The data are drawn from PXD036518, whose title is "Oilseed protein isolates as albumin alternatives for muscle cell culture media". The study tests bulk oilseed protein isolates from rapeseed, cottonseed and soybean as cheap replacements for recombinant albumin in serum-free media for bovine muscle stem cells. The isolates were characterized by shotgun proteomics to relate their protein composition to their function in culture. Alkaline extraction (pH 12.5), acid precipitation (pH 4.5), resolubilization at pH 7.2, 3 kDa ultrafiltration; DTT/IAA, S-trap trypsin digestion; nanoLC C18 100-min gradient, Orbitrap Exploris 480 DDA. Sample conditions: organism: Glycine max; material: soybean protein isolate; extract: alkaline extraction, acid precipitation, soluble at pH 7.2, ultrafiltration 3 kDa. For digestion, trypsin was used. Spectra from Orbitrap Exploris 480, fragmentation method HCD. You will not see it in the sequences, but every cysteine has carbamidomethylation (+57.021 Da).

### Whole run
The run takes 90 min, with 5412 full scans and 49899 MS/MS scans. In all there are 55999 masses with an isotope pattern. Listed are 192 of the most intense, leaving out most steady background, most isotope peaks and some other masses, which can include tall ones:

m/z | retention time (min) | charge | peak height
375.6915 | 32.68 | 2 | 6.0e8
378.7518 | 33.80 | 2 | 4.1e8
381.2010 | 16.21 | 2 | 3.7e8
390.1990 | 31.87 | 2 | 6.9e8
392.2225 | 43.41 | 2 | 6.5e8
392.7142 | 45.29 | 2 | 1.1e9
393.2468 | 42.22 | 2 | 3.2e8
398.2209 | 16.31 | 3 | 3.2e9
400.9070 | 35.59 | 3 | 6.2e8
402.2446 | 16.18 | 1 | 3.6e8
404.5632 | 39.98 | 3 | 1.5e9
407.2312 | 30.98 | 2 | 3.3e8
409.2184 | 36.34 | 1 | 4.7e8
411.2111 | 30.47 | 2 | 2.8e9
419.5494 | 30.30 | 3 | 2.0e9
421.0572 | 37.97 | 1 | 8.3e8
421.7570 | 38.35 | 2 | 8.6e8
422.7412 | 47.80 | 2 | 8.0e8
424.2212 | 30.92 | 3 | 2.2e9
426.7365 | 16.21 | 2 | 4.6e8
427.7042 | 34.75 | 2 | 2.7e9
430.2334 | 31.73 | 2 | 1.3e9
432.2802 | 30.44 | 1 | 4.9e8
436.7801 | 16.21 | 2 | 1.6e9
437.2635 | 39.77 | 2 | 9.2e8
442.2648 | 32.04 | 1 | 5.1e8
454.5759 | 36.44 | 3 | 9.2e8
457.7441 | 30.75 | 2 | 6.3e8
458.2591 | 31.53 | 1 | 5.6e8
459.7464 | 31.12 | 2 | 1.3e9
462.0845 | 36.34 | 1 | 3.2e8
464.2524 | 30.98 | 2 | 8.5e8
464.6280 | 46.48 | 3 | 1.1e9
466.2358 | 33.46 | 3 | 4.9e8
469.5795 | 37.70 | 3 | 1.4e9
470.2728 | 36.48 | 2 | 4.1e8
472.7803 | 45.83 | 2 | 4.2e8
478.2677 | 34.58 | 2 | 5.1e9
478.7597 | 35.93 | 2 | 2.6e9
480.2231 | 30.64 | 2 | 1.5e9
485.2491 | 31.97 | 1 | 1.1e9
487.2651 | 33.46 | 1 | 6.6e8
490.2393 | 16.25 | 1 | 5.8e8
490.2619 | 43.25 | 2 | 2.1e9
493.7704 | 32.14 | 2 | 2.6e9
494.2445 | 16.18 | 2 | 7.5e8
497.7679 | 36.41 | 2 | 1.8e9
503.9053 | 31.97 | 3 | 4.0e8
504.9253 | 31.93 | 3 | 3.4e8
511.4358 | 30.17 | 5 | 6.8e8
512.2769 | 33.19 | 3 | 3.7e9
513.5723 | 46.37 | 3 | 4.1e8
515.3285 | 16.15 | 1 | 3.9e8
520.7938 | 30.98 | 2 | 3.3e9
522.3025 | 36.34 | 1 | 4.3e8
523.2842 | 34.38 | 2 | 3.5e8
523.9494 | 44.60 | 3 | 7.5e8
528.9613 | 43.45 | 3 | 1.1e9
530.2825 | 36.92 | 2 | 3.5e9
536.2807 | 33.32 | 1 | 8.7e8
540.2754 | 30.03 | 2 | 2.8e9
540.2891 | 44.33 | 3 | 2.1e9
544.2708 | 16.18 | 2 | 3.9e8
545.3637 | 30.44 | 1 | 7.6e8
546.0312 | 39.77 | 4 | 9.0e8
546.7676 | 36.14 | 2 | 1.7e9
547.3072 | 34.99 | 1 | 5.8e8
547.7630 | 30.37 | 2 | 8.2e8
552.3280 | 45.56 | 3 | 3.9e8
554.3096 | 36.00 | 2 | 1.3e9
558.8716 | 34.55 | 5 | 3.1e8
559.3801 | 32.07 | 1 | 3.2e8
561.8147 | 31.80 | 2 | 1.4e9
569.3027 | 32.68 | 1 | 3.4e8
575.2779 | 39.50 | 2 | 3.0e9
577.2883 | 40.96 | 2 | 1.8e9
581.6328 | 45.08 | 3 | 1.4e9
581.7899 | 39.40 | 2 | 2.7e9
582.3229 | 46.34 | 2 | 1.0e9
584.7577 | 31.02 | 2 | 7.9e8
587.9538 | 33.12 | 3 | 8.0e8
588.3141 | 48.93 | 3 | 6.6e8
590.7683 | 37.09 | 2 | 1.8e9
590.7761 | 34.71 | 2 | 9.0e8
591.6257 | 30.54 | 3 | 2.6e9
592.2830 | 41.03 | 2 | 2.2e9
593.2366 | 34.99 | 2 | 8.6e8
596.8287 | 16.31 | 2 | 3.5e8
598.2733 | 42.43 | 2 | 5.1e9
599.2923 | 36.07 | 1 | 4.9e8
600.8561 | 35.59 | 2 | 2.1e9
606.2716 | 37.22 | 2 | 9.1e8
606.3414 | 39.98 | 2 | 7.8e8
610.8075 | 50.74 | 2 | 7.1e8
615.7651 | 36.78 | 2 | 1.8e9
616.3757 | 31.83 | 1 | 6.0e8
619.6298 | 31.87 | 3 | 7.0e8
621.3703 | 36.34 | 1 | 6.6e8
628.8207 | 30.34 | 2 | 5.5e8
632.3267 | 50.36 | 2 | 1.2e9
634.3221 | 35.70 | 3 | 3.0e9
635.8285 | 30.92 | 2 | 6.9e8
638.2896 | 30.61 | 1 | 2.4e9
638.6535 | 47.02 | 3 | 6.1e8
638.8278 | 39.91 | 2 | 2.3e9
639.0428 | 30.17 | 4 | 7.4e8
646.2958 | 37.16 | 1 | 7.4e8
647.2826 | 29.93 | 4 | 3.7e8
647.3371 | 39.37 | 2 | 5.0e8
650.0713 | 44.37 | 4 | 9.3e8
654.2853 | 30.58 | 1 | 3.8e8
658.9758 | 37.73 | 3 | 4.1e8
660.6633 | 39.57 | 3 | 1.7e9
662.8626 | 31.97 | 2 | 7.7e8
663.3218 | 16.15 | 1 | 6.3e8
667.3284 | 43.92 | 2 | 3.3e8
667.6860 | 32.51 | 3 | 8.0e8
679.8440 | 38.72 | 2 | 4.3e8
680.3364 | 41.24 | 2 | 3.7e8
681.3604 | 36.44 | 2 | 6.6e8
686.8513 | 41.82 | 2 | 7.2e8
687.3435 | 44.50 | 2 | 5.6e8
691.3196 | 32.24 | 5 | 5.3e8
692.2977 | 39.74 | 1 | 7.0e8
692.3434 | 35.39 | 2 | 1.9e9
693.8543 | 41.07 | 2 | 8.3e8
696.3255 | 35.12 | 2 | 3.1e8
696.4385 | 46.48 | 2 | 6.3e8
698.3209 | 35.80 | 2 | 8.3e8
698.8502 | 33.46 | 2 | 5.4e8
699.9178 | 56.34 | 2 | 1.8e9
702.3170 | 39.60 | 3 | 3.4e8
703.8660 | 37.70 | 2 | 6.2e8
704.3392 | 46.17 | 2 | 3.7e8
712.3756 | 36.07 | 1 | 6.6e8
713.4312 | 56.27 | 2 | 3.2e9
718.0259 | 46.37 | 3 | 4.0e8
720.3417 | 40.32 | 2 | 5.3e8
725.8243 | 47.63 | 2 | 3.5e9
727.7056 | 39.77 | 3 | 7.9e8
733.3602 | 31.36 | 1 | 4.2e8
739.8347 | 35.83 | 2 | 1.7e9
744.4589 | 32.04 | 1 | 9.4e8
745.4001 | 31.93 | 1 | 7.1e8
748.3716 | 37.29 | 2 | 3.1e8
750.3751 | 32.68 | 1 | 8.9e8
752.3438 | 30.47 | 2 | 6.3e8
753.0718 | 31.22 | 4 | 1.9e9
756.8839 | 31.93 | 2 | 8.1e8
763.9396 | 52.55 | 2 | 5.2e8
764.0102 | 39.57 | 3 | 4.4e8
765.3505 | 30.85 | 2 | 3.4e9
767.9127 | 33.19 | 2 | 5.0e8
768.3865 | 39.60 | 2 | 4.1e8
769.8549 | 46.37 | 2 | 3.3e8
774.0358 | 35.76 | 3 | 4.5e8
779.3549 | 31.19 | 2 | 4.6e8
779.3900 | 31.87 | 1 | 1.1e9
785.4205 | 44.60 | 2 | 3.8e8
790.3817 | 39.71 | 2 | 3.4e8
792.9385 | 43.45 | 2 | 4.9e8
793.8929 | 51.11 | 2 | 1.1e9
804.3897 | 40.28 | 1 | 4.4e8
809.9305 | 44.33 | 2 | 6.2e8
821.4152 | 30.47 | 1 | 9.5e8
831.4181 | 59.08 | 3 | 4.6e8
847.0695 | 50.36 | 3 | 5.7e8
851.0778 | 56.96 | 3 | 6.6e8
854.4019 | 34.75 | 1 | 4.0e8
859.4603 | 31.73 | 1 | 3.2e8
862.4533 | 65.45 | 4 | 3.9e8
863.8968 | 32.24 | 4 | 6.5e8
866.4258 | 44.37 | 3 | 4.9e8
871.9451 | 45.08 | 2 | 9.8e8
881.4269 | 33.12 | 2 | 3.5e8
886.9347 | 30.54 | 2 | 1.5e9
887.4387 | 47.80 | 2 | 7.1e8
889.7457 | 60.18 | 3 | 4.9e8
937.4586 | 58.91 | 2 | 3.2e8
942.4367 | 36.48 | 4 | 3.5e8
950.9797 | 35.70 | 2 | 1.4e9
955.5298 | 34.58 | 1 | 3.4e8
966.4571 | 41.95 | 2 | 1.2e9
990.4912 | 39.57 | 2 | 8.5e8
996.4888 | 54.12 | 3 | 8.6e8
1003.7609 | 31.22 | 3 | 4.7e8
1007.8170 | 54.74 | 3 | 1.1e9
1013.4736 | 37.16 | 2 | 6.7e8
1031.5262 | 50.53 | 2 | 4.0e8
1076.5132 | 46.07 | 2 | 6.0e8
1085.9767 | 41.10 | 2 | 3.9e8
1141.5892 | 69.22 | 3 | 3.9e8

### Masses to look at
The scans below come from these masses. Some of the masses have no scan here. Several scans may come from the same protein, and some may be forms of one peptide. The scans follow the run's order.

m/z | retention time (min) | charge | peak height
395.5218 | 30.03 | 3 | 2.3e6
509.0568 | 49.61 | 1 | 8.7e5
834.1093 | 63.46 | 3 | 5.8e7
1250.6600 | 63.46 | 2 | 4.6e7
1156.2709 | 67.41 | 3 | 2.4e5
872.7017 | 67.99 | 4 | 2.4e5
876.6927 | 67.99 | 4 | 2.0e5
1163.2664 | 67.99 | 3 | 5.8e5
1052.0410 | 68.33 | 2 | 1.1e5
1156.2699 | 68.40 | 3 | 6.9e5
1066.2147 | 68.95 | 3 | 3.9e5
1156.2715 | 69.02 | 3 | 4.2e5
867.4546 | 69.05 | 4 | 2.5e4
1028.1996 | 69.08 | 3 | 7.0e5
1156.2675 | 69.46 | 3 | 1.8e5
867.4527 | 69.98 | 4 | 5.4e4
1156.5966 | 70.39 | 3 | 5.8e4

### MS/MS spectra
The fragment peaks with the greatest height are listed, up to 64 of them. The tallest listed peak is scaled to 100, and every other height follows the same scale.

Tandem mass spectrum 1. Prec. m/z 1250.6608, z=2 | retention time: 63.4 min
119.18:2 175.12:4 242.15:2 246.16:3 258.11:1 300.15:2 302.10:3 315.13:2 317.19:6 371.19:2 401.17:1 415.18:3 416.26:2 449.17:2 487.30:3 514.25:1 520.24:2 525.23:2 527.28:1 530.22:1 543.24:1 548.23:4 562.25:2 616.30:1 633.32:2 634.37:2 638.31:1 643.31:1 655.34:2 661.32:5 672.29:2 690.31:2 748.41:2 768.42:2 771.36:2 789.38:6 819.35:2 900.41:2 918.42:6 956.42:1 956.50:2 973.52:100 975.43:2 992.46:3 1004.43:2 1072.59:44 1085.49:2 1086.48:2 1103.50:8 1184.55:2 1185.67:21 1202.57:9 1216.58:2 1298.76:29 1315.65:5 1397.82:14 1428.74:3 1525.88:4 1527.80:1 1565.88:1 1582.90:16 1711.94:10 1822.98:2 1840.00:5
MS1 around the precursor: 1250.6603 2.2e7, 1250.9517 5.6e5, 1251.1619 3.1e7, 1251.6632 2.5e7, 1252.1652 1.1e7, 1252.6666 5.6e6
Peptide candidates:
#1 VFDGELQEGQVLIVPQNFAVAAR (99%)
From: Glycinin G3 (GY3, P11828)
Fragment assignments: 175.12 -> y1; 242.15 -> internal-LQ; 246.16 -> y2; 258.11 -> internal-QE; 300.15 -> internal-GEL; 302.10 -> internal-DGE; 315.13 -> internal-QEG; 317.19 -> y3; 371.19 -> internal-ELQ; 415.18 -> internal-DGEL; 416.26 -> y4; 449.17 -> internal-FDGE; 487.30 -> y5; 520.24 -> a5; 530.22 -> b5-H2O; 548.23 -> b5; 633.32 -> a6; 634.37 -> y6; 643.31 -> b6-H2O; 661.32 -> b6; 748.41 -> y7; 771.36 -> b7-H2O; 789.38 -> b7; 900.41 -> b8-H2O; 918.42 -> b8; 956.50 -> y9-NH3; 973.52 -> y9; 975.43 -> b9; 1072.59 -> y10; 1085.49 -> b10-H2O; 1086.48 -> b10-NH3; 1103.50 -> b10; 1184.55 -> b11-H2O; 1185.67 -> y11; 1202.57 -> b11; 1298.76 -> y12; 1315.65 -> b12; 1397.82 -> y13; 1428.74 -> b13; 1525.88 -> y14; 1527.80 -> b14; 1565.88 -> y15-NH3; 1582.90 -> y15; 1711.94 -> y16; 1822.98 -> y17-NH3; 1840.00 -> y17

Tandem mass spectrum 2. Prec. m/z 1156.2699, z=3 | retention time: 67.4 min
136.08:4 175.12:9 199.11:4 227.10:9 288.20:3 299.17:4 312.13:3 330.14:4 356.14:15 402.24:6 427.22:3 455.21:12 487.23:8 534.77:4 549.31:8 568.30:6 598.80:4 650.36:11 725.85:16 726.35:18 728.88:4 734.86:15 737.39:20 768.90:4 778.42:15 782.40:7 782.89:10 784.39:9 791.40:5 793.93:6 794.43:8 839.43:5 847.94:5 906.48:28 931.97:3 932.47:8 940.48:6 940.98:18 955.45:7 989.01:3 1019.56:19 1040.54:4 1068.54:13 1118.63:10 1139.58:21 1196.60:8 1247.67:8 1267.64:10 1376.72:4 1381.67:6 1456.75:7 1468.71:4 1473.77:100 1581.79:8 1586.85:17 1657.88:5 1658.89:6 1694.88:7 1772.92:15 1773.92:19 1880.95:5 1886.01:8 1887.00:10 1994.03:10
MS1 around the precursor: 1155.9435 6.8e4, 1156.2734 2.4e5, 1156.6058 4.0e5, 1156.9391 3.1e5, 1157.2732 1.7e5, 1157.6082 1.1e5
Peptide candidates:
#1 TNDRPSIGNLAGANSLLN(deam)ALPEEVIQQTFNLR (95%)
From: Glycinin G3 (GY3, P11828)
Fragment assignments: 175.12 -> y1; 199.11 -> internal-PE-CO; 227.10 -> internal-PE; 288.20 -> y2; 299.17 -> internal-NLA; 330.14 -> internal-GANS; 356.14 -> internal-PEE; 402.24 -> y3; 455.21 -> internal-PEEV; 487.23 -> b4; 534.77 -> b10++; 549.31 -> y4; 568.30 -> internal-PEEVI; 598.80 -> b12++; 650.36 -> y5; 725.85 -> b15-H2O++; 726.35 -> b15-H2O++ M+1; 728.88 -> y12-NH3++; 734.86 -> b15++; 737.39 -> y12++; 778.42 -> y6; 782.40 -> b16-H2O++; 782.89 -> b16-NH3++; 784.39 -> b7; 791.40 -> b16++; 793.93 -> y13++; 794.43 -> y13++ M+1; 839.43 -> b17-NH3++; 847.94 -> b17++; 906.48 -> y7; 931.97 -> b19-H2O++; 932.47 -> b19-NH3++; 940.98 -> b19++; 955.45 -> b9; 1019.56 -> y8; 1040.54 -> a10; 1068.54 -> b10; 1118.63 -> y9; 1139.58 -> b11; 1196.60 -> b12; 1247.67 -> y10; 1267.64 -> b13; 1376.72 -> y11; 1381.67 -> b14; 1456.75 -> y12-NH3; 1468.71 -> b15; 1473.77 -> y12; 1581.79 -> b16; 1586.85 -> y13; 1657.88 -> y14; 1658.89 -> y14 M+1; 1694.88 -> b17; 1772.92 -> y15; 1773.92 -> y15 M+1; 1880.95 -> b19; 1886.01 -> y16; 1887.00 -> y16 M+1; 1994.03 -> b20

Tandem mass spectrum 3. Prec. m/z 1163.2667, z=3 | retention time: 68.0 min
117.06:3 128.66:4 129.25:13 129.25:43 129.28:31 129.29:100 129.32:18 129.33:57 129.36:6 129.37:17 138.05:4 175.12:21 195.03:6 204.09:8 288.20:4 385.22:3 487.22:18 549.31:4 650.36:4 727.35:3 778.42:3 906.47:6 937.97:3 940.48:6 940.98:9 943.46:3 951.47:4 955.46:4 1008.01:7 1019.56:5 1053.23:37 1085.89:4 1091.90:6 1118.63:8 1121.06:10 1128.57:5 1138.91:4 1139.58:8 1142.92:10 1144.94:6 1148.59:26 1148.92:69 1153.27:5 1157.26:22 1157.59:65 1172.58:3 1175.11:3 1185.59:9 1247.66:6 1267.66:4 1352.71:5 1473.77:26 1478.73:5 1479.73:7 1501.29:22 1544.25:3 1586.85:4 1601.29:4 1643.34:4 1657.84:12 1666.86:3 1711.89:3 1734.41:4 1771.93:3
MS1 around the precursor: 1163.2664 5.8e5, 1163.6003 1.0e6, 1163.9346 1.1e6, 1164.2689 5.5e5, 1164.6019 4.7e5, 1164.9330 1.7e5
Peptide candidates: not identified

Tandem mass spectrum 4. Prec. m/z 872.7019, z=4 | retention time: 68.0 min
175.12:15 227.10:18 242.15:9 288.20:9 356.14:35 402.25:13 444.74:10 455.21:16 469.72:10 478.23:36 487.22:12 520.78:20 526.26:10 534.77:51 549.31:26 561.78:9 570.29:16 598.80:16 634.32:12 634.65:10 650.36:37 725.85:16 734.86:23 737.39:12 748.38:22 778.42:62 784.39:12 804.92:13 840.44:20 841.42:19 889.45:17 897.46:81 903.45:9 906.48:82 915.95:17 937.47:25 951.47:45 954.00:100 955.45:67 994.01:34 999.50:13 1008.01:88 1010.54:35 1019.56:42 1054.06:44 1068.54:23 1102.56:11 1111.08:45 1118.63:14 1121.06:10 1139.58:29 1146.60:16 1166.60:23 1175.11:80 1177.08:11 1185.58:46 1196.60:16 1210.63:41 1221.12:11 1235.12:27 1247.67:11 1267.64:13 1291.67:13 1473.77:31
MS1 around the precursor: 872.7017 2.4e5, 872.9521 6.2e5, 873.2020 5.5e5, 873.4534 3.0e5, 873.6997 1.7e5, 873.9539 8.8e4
Peptide candidates: unidentified

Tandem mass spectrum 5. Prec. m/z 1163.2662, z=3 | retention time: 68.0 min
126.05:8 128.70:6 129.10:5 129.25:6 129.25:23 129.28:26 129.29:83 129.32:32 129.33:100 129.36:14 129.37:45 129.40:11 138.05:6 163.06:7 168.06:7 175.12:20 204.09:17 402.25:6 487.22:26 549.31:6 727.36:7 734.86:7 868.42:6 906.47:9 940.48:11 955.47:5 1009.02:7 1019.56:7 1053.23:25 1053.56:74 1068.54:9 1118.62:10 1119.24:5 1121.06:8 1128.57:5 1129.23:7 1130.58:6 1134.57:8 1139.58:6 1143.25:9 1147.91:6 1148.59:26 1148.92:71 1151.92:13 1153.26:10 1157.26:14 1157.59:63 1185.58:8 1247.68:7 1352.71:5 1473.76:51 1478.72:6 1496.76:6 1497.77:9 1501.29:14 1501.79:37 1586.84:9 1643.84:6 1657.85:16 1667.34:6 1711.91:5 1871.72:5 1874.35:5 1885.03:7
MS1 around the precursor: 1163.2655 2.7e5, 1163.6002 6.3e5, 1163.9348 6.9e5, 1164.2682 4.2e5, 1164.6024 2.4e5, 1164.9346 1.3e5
Peptide candidates: no confident match

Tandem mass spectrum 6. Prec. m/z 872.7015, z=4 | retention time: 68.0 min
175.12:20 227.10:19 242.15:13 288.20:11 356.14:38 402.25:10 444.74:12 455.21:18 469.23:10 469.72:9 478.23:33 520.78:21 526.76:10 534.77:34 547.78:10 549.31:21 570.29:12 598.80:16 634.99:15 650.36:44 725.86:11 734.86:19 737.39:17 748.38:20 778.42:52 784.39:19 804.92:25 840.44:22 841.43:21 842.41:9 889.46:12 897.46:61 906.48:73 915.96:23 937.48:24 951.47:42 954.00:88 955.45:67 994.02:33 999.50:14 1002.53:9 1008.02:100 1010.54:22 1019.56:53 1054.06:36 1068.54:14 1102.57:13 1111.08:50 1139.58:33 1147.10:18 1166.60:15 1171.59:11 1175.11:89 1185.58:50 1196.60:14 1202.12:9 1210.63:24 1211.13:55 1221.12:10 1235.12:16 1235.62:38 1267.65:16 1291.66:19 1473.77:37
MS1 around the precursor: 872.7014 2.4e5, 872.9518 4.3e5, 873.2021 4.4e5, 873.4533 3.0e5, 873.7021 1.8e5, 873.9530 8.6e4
Peptide candidates: not identified

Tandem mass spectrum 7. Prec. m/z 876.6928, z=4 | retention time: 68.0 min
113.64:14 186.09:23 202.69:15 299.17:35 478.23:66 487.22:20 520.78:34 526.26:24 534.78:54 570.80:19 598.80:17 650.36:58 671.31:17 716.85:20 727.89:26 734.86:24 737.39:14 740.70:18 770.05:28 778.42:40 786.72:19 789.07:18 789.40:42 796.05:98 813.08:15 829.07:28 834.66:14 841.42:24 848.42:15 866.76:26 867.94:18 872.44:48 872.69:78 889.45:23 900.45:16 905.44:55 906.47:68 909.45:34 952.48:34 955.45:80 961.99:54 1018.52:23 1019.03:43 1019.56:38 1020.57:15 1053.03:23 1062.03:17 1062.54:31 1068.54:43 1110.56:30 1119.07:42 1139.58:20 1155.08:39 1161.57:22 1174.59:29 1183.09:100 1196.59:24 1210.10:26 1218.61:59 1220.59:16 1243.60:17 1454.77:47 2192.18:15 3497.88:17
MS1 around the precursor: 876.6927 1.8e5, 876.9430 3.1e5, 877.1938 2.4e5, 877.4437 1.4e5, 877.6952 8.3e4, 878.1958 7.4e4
Compared with scan 2, the neutral mass is about 36.95 Da heavier. The peaks in common include that scan's b11, b12, b12++, b15++, y5, y6, y7 and y8.
Peptide candidates:
#1 TNDRPSIGNLAGANSLLNALPEEVIQQTFNLR + a calcium ion in place of two protons (+37.947 Da) (site open) (90%)
From: Glycinin G3 (GY3, P11828)
Fragment assignments: 186.09 -> internal-AN; 299.17 -> internal-NLA; 478.23 -> b9++; 487.22 -> b4; 526.26 -> b10-NH3++; 534.78 -> b10++; 598.80 -> b12++; 650.36 -> y5; 671.31 -> b6; 734.86 -> b15++; 778.42 -> y6; 841.42 -> b8; 848.42 -> y14++; 872.44 -> parent-NH3++++; 872.69 -> parent-NH3++++ M+1; 889.45 -> y7-NH3; 905.44 -> y15++; 906.47 -> y7; 955.45 -> b9; 961.99 -> y16++; 1018.52 -> y17++; 1019.03 -> y17++ M+1; 1019.56 -> y8; 1053.03 -> y18-H2O++; 1062.03 -> y18++; 1062.54 -> y18++ M+1; 1068.54 -> b10; 1110.56 -> y19-NH3++; 1119.07 -> y19++; 1139.58 -> b11; 1174.59 -> y21-NH3++; 1183.09 -> y21++; 1196.59 -> b12; 1210.10 -> y22-NH3++; 1218.61 -> y22++

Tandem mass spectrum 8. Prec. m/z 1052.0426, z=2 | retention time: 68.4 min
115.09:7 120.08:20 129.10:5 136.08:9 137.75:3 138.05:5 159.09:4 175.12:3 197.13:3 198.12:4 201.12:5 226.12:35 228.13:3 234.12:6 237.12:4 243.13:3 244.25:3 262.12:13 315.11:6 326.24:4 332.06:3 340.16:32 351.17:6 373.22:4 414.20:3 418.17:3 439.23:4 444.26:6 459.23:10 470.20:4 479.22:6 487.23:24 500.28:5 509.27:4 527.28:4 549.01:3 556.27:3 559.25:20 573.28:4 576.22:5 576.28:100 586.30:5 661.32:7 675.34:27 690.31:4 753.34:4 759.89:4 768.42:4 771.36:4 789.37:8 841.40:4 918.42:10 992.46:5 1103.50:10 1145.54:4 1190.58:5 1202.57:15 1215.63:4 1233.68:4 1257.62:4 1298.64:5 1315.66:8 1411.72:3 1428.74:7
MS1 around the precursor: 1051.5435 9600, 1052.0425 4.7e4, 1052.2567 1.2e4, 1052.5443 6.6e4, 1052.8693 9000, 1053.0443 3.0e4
Against scan 1, this peptide measures about 397.24 Da lighter. Shared peaks include that scan's b6, b7, b8, b10, b11, b12 and b13. Shifted by that mass: that scan's y7 to 351.17 (y3 here), y9 to 576.28 (y5 here), y10 to 675.34 (y6 here).
Peptide candidates:
#1 VFDGELQEGQVLIVPQNFA (99%)
From: Glycinin G3 (GY3, P11828)
Fragment assignments: 120.08 -> imm. F; 197.13 -> internal-VP; 198.12 -> internal-PQ-CO; 226.12 -> internal-PQ; 228.13 -> internal-QV; 234.12 -> internal-NF-CO; 237.12 -> y2; 243.13 -> internal-EL; 262.12 -> internal-NF; 326.24 -> internal-VLI; 340.16 -> internal-PQN; 351.17 -> y3; 439.23 -> internal-VPQN; 479.22 -> y4; 487.23 -> internal-PQNF; 559.25 -> y5-NH3; 576.28 -> y5; 661.32 -> b6; 675.34 -> y6; 789.37 -> b7; 918.42 -> b8; 1103.50 -> b10; 1202.57 -> b11; 1298.64 -> b12-NH3; 1315.66 -> b12; 1428.74 -> b13

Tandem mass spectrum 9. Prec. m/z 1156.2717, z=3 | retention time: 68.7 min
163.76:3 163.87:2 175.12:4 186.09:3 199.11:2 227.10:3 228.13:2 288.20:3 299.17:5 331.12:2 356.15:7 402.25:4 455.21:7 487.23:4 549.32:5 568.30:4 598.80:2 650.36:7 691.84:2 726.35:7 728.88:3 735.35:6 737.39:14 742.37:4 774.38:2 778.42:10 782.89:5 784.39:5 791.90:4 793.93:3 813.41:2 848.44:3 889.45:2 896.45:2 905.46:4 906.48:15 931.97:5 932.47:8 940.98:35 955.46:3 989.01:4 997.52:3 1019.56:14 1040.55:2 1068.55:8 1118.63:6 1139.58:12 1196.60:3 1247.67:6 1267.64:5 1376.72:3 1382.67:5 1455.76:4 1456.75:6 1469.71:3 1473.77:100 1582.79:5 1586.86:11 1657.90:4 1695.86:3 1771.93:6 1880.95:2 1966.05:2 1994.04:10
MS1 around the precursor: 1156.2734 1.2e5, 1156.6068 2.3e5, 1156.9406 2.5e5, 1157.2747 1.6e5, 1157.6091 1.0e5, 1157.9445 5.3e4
Same precursor as scan 2. A modification may sit on another residue here, which would move the fragments between the two sites. Shared peaks include that scan's y9, y10, y11, y12, y12++, y13, y13++ and y14.
Peptide candidates:
#1 TNDRPSIGNLAGAN(deam)SLLNALPEEVIQQTFNLR (99%)
From: Glycinin G3 (GY3, P11828)
Fragment assignments: 175.12 -> y1; 186.09 -> internal-NA; 199.11 -> internal-PE-CO; 227.10 -> internal-PE; 228.13 -> internal-NL; 288.20 -> y2; 299.17 -> internal-NLA; 331.12 -> b3; 356.15 -> internal-PEE; 402.25 -> y3; 455.21 -> internal-PEEV; 487.23 -> b4; 549.32 -> y4; 568.30 -> internal-PEEVI; 598.80 -> b12++; 650.36 -> y5; 691.84 -> b14++; 726.35 -> b15-H2O++; 728.88 -> y12-NH3++; 735.35 -> b15++; 737.39 -> y12++; 778.42 -> y6; 782.89 -> b16-H2O++; 784.39 -> b7; 791.90 -> b16++; 793.93 -> y13++; 848.44 -> b17++; 889.45 -> y7-NH3; 896.45 -> b18-H2O++; 905.46 -> b18++; 906.48 -> y7; 931.97 -> b19-H2O++; 932.47 -> b19-NH3++; 940.98 -> b19++; 955.46 -> b9; 989.01 -> b20-NH3++; 997.52 -> b20++; 1019.56 -> y8; 1040.55 -> a10; 1068.55 -> b10; 1118.63 -> y9; 1139.58 -> b11; 1196.60 -> b12; 1247.67 -> y10; 1267.64 -> b13; 1376.72 -> y11; 1382.67 -> b14; 1455.76 -> y12-H2O; 1456.75 -> y12-NH3; 1469.71 -> b15; 1473.77 -> y12; 1582.79 -> b16; 1586.86 -> y13; 1657.90 -> y14; 1695.86 -> b17; 1771.93 -> y15; 1880.95 -> b19; 1966.05 -> a20; 1994.04 -> b20

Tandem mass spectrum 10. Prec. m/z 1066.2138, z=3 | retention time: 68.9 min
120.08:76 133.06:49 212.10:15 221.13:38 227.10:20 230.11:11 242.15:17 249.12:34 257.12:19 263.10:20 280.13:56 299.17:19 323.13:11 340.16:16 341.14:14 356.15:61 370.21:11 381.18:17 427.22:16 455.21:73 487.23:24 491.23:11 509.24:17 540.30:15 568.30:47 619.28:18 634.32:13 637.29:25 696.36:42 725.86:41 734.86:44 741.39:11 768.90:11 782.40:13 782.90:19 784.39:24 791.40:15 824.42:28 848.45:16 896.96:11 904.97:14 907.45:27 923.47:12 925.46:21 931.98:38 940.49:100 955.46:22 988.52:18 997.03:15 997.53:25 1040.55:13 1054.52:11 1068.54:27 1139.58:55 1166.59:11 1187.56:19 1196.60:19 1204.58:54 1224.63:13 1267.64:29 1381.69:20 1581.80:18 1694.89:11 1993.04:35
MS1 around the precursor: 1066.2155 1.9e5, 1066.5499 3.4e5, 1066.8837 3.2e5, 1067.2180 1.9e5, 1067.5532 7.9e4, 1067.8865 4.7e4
Compared with scan 2, this peptide measures about 270.17 Da lighter. The peaks in common include scan 2's b11, b12, b13, b14, b15++, b16, b16++ and b17.
Peptide candidates:
#1 TNDRPSIGNLAGANSLLNALPEEVIQQTFN (99%)
From: Glycinin G3 (GY3, P11828)
Fragment assignments: 120.08 -> imm. F; 133.06 -> y1; 212.10 -> internal-QT-H2O; 221.13 -> internal-TF-CO; 227.10 -> internal-PE; 230.11 -> internal-QT; 242.15 -> internal-IQ; 249.12 -> internal-TF; 257.12 -> internal-QQ; 263.10 -> y2-NH3; 280.13 -> y2; 299.17 -> internal-NLA; 356.15 -> internal-PEE; 370.21 -> internal-IQQ; 381.18 -> y3; 455.21 -> internal-PEEV; 487.23 -> b4; 491.23 -> y4-H2O; 509.24 -> y4; 568.30 -> internal-PEEVI; 619.28 -> y5-H2O; 634.32 -> b13++; 637.29 -> y5; 696.36 -> internal-PEEVIQ; 725.86 -> b15-H2O++; 734.86 -> b15++; 782.40 -> b16-H2O++; 782.90 -> b16-NH3++; 784.39 -> b7; 791.40 -> b16++; 904.97 -> b18++; 931.98 -> b19-NH3++; 940.49 -> b19++; 955.46 -> b9; 988.52 -> b20-NH3++; 997.03 -> b20++; 997.53 -> b20++ M+1; 1040.55 -> a10; 1068.54 -> b10; 1139.58 -> b11; 1187.56 -> y10-NH3; 1196.60 -> b12; 1204.58 -> y10; 1267.64 -> b13; 1381.69 -> b14; 1581.80 -> b16; 1694.89 -> b17; 1993.04 -> b20

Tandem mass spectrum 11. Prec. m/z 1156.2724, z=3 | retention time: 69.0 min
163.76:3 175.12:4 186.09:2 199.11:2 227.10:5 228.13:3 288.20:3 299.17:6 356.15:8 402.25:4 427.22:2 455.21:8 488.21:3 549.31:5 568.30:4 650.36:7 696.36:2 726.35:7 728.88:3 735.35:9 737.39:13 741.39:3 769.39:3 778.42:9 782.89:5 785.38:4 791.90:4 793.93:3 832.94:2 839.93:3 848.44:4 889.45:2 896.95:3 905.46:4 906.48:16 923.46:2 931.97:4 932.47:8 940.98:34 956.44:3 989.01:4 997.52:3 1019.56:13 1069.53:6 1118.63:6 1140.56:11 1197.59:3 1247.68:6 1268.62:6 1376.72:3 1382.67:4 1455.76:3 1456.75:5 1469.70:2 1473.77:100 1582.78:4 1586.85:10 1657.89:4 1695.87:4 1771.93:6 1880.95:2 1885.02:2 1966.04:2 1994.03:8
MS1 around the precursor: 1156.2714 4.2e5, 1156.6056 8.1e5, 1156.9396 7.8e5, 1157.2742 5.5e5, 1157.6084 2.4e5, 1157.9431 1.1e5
The same precursor as scan 9 and at about the same time. A modification may sit on another residue here, which would move the fragments between the two sites. Shared peaks include that scan's y10, y11, y12, y12++, y13, y13++, y14 and y15.
Peptide candidates:
#1 TN(deam)DRPSIGNLAGANSLLNALPEEVIQQTFNLR (95%)
From: Glycinin G3 (GY3, P11828)
Fragment assignments: 175.12 -> y1; 186.09 -> internal-AN; 199.11 -> internal-PE-CO; 227.10 -> internal-PE; 228.13 -> internal-NL; 288.20 -> y2; 299.17 -> internal-NLA; 356.15 -> internal-PEE; 402.25 -> y3; 455.21 -> internal-PEEV; 488.21 -> b4; 549.31 -> y4; 568.30 -> internal-PEEVI; 650.36 -> y5; 696.36 -> internal-PEEVIQ; 726.35 -> b15-H2O++; 728.88 -> y12-NH3++; 735.35 -> b15++; 737.39 -> y12++; 778.42 -> y6; 782.89 -> b16-H2O++; 785.38 -> b7; 791.90 -> b16++; 793.93 -> y13++; 839.93 -> b17-NH3++; 848.44 -> b17++; 889.45 -> y7-NH3; 896.95 -> b18-NH3++; 905.46 -> b18++; 906.48 -> y7; 931.97 -> b19-H2O++; 932.47 -> b19-NH3++; 940.98 -> b19++; 956.44 -> b9; 989.01 -> b20-NH3++; 997.52 -> b20++; 1019.56 -> y8; 1069.53 -> b10; 1118.63 -> y9; 1140.56 -> b11; 1197.59 -> b12; 1247.68 -> y10; 1268.62 -> b13; 1376.72 -> y11; 1382.67 -> b14; 1455.76 -> y12-H2O; 1456.75 -> y12-NH3; 1469.70 -> b15; 1473.77 -> y12; 1582.78 -> b16; 1586.85 -> y13; 1657.89 -> y14; 1695.87 -> b17; 1771.93 -> y15; 1880.95 -> b19; 1885.02 -> y16; 1966.04 -> a20; 1994.03 -> b20

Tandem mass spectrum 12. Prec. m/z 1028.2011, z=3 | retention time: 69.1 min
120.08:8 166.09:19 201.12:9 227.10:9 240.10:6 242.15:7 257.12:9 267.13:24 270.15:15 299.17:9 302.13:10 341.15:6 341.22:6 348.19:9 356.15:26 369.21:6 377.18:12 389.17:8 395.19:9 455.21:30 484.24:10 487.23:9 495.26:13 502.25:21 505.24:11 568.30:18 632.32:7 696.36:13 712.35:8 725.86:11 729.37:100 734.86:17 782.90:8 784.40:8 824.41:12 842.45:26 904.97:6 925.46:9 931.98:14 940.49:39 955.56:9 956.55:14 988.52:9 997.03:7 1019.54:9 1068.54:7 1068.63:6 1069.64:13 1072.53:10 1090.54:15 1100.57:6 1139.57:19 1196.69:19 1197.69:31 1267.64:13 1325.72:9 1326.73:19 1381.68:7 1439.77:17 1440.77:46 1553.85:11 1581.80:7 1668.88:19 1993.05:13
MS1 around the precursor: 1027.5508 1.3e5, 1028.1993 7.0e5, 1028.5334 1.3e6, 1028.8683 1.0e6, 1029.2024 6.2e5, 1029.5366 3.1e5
Compared with scan 10, this peptide measures about 114.04 Da lighter. Shared peaks include scan 10's b13, b14, b15++, b16, b18++, b19++, b20 and b20++. Moved by the same mass: scan 10's y2 to 166.09 (y1 here), y3 to 267.13 (y2 here), y4 to 395.19 (y3 here), y10 to 1090.54 (y9 here).
Peptide candidates:
#1 TNDRPSIGNLAGANSLLNALPEEVIQQTF (99%)
From: Glycinin G3 (GY3, P11828)
Fragment assignments: 120.08 -> imm. F; 166.09 -> y1; 242.15 -> internal-LAG; 267.13 -> y2; 299.17 -> internal-NLA; 341.22 -> internal-LLN; 356.15 -> internal-PEE; 377.18 -> y3-H2O; 395.19 -> y3; 455.21 -> internal-PEEV; 487.23 -> b4; 505.24 -> y4-H2O; 568.30 -> internal-PEEVI; 696.36 -> internal-PEEVIQ; 725.86 -> b15-H2O++; 734.86 -> b15++; 782.90 -> b16-NH3++; 784.40 -> b7; 904.97 -> b18++; 931.98 -> b19-NH3++; 940.49 -> b19++; 988.52 -> b20-NH3++; 997.03 -> b20++; 1068.54 -> b10; 1072.53 -> y9-H2O; 1090.54 -> y9; 1267.64 -> b13; 1381.68 -> b14; 1581.80 -> b16; 1993.05 -> b20

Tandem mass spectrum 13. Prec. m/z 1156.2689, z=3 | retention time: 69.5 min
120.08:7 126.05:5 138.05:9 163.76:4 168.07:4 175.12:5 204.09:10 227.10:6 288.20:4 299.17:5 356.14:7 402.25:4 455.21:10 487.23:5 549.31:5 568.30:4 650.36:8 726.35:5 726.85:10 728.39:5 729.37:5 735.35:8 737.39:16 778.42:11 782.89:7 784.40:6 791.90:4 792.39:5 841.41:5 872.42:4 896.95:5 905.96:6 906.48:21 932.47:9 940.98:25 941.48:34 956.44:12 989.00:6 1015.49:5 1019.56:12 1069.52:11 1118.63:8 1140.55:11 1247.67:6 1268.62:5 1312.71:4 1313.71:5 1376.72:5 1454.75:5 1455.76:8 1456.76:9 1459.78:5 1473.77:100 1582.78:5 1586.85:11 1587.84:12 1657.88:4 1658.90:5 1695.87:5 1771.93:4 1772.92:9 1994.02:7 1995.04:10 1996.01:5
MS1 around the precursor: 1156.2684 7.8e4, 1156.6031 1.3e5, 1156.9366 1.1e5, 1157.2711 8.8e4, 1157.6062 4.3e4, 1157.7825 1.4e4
Same precursor as scan 2, but 2 min later. A modification may sit on another residue here, which would move the fragments between the two sites. The peaks in common include scan 2's y8, y9, y10, y11, y12, y12++, y13 and y14.
Peptide candidates:
#1 TNDRPSIGN(deam)LAGANSLLNALPEEVIQQTFNLR (99%)
From: Glycinin G3 (GY3, P11828)
Fragment assignments: 120.08 -> imm. F; 175.12 -> y1; 227.10 -> internal-PE; 288.20 -> y2; 299.17 -> internal-LNA; 356.14 -> internal-PEE; 402.25 -> y3; 455.21 -> internal-PEEV; 487.23 -> b4; 549.31 -> y4; 568.30 -> internal-PEEVI; 650.36 -> y5; 726.35 -> b15-H2O++; 726.85 -> b15-NH3++; 728.39 -> y12-H2O++; 735.35 -> b15++; 737.39 -> y12++; 778.42 -> y6; 782.89 -> b16-H2O++; 784.40 -> b7; 791.90 -> b16++; 792.39 -> b16++ M+1; 841.41 -> b8; 896.95 -> b18-NH3++; 906.48 -> y7; 932.47 -> b19-NH3++; 940.98 -> b19++; 941.48 -> b19++ M+1; 956.44 -> b9; 989.00 -> b20-NH3++; 1019.56 -> y8; 1069.52 -> b10; 1118.63 -> y9; 1140.55 -> b11; 1247.67 -> y10; 1268.62 -> b13; 1376.72 -> y11; 1455.76 -> y12-H2O; 1456.76 -> y12-NH3; 1473.77 -> y12; 1582.78 -> b16; 1586.85 -> y13; 1587.84 -> y13 M+1; 1657.88 -> y14; 1658.90 -> y14 M+1; 1695.87 -> b17; 1771.93 -> y15; 1994.02 -> b20; 1995.04 -> b20 M+1

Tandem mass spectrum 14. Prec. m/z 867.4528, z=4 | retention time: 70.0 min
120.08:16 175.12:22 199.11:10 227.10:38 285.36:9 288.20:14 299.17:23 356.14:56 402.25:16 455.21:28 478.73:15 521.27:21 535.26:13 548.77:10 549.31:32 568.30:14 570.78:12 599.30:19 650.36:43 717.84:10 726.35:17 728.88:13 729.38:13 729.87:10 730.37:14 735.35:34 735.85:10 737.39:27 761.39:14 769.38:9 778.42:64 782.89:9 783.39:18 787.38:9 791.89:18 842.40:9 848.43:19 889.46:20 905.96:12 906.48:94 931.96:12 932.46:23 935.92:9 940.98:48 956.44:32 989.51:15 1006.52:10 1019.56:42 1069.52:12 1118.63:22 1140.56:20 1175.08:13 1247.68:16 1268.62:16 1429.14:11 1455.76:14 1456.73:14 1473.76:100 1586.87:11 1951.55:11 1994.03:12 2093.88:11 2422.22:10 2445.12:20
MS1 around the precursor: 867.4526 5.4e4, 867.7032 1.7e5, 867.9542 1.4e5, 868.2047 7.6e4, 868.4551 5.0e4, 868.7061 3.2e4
Same neutral mass as scan 13, at another charge. A modification may sit on another residue here, which would move the fragments between the two sites. The peaks in common include that scan's y6, y7, y8, y9, y10, y12, y12++ and y13.
Peptide candidates:
#1 TN(deam)DRPSIGNLAGANSLLNALPEEVIQQTFNLR (85%)
#2 other (15%)
From: Glycinin G3 (GY3, P11828)
Fragment assignments: 120.08 -> imm. F; 175.12 -> y1; 199.11 -> internal-PE-CO; 227.10 -> internal-PE; 288.20 -> y2; 299.17 -> internal-NLA; 356.14 -> internal-PEE; 402.25 -> y3; 455.21 -> internal-PEEV; 478.73 -> b9++; 535.26 -> b10++; 549.31 -> y4; 568.30 -> internal-PEEVI; 570.78 -> b11++; 599.30 -> b12++; 650.36 -> y5; 726.35 -> b15-H2O++; 728.88 -> y12-NH3++; 729.38 -> y12-NH3++ M+1; 735.35 -> b15++; 737.39 -> y12++; 761.39 -> y6-NH3; 778.42 -> y6; 782.89 -> b16-H2O++; 783.39 -> b16-NH3++; 791.89 -> b16++; 842.40 -> b8; 848.43 -> b17++; 889.46 -> y7-NH3; 906.48 -> y7; 931.96 -> b19-H2O++; 932.46 -> b19-NH3++; 940.98 -> b19++; 956.44 -> b9; 1019.56 -> y8; 1069.52 -> b10; 1118.63 -> y9; 1140.56 -> b11; 1175.08 -> b23++; 1247.68 -> y10; 1268.62 -> b13; 1455.76 -> y12-H2O; 1456.73 -> y12-NH3; 1473.76 -> y12; 1586.87 -> y13; 1994.03 -> b20

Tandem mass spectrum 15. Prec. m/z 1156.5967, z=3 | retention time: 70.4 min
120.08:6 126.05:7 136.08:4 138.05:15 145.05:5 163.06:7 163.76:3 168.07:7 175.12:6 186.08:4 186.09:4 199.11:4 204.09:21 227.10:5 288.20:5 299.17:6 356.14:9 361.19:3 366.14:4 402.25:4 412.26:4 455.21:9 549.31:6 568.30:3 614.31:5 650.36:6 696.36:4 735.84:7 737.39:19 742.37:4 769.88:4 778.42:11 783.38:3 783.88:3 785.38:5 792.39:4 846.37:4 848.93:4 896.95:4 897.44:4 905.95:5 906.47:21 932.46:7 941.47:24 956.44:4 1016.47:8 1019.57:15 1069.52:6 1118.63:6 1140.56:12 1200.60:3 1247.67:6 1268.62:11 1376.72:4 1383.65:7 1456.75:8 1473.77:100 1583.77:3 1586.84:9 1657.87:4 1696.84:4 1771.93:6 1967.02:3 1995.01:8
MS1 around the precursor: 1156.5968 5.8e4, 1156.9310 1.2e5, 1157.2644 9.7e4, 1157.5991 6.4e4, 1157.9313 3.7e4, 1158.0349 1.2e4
Against scan 11, this peptide measures about 0.97 Da heavier. Shared peaks include scan 11's y9, y10, y11, y12, y12++, y13, y14 and y15. Shifted by that mass, divided by the ion's charge: that scan's b14 to 1383.65, b15++ to 735.84, b16 to 1583.77, b16++ to 792.39, b17 to 1696.84.
Peptide candidates:
#1 TN(deam)DRPSIGNLAGAN(deam)SLLNALPEEVIQQTFNLR (80%)
#2 TNDRPSIGN(deam)LAGAN(deam)SLLNALPEEVIQQTFNLR (5%)
#3 other (15%)
From: Glycinin G3 (GY3, P11828)
Fragment assignments under the best match: 120.08 -> imm. F; 175.12 -> y1; 186.09 -> internal-NA; 199.11 -> internal-PE-CO; 227.10 -> internal-PE; 288.20 -> y2; 299.17 -> internal-NLA; 356.14 -> internal-PEE; 402.25 -> y3; 412.26 -> internal-LLNA; 455.21 -> internal-PEEV; 549.31 -> y4; 568.30 -> internal-PEEVI; 650.36 -> y5; 696.36 -> internal-PEEVIQ; 735.84 -> b15++; 737.39 -> y12++; 778.42 -> y6; 783.38 -> b16-H2O++; 783.88 -> b16-H2O++ M+1; 785.38 -> b7; 792.39 -> b16++; 848.93 -> b17++; 896.95 -> b18-H2O++; 897.44 -> b18-NH3++; 905.95 -> b18++; 906.47 -> y7; 932.46 -> b19-H2O++; 941.47 -> b19++; 956.44 -> b9; 1019.57 -> y8; 1069.52 -> b10; 1118.63 -> y9; 1140.56 -> b11; 1247.67 -> y10; 1268.62 -> b13; 1376.72 -> y11; 1383.65 -> b14; 1456.75 -> y12-NH3; 1473.77 -> y12; 1583.77 -> b16; 1586.84 -> y13; 1657.87 -> y14; 1696.84 -> b17; 1771.93 -> y15; 1967.02 -> a20; 1995.01 -> b20

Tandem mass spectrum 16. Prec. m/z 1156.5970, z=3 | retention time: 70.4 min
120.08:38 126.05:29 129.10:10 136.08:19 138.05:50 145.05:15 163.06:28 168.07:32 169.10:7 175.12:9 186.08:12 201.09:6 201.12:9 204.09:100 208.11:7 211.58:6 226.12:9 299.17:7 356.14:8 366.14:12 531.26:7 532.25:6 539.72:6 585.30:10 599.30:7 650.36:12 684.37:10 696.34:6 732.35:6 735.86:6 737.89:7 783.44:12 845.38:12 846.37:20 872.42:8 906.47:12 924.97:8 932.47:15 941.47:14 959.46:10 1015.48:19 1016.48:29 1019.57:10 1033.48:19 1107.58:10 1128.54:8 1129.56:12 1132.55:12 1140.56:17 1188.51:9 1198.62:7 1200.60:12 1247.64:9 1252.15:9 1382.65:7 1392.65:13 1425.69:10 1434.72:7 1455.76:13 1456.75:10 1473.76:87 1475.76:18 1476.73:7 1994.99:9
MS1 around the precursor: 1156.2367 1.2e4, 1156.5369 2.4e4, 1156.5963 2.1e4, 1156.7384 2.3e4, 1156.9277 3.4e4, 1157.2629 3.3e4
Peptide candidates:
#1 TNDRPSIGN(deam)LAGANSLLN(deam)ALPEEVIQQTFNLR (40%)
#2 TN(deam)DRPSIGNLAGANSLLN(deam)ALPEEVIQQTFNLR (30%)
#3 TNDRPSIGN(deam)LAGAN(deam)SLLNALPEEVIQQTFNLR (5%)
#4 TN(deam)DRPSIGNLAGAN(deam)SLLNALPEEVIQQTFNLR (5%)
#5 other (20%)
From: Glycinin G3 (GY3, P11828)
Fragment assignments under the best match: 120.08 -> imm. F; 175.12 -> y1; 356.14 -> internal-PEE; 599.30 -> b12++; 650.36 -> y5; 906.47 -> y7; 932.47 -> b19-H2O++; 941.47 -> b19++; 1019.57 -> y8; 1140.56 -> b11; 1382.65 -> b14; 1455.76 -> y12-H2O; 1456.75 -> y12-NH3; 1473.76 -> y12; 1994.99 -> b20

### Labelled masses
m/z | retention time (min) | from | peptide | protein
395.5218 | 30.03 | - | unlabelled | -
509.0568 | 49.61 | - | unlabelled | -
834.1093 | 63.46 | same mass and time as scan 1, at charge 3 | VFDGELQEGQVLIVPQNFAVAAR | GY3
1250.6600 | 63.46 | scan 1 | VFDGELQEGQVLIVPQNFAVAAR | GY3
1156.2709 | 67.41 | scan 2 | TNDRPSIGNLAGANSLLN(deam)ALPEEVIQQTFNLR | GY3
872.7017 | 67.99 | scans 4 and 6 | unlabelled | -
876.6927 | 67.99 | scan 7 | TNDRPSIGNLAGANSLLNALPEEVIQQTFNLR with a calcium ion in place of two protons (+37.947 Da) (unlocalised) | GY3
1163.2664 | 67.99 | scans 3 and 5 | unlabelled | -
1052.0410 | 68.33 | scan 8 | VFDGELQEGQVLIVPQNFA | GY3
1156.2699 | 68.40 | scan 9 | TNDRPSIGNLAGAN(deam)SLLNALPEEVIQQTFNLR | GY3
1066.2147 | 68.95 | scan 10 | TNDRPSIGNLAGANSLLNALPEEVIQQTFN | GY3
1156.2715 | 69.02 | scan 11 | TN(deam)DRPSIGNLAGANSLLNALPEEVIQQTFNLR | GY3
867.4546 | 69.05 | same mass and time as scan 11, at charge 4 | TN(deam)DRPSIGNLAGANSLLNALPEEVIQQTFNLR | GY3
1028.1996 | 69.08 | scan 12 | TNDRPSIGNLAGANSLLNALPEEVIQQTF | GY3
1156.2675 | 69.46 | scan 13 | TNDRPSIGN(deam)LAGANSLLNALPEEVIQQTFNLR | GY3
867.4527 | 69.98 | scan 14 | TN(deam)DRPSIGNLAGANSLLNALPEEVIQQTFNLR | GY3
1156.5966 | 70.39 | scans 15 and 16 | TN(deam)DRPSIGNLAGAN(deam)SLLNALPEEVIQQTFNLR (site uncertain) | GY3

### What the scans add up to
- Scans 1, 2, 7, 8, 9, 10, 11, 12, 13, 14, 15 and 16: 5 peptides of Glycinin G3 (GY3, P11828). These scans cover residues 387-409 and 422-453 of its 481 residues.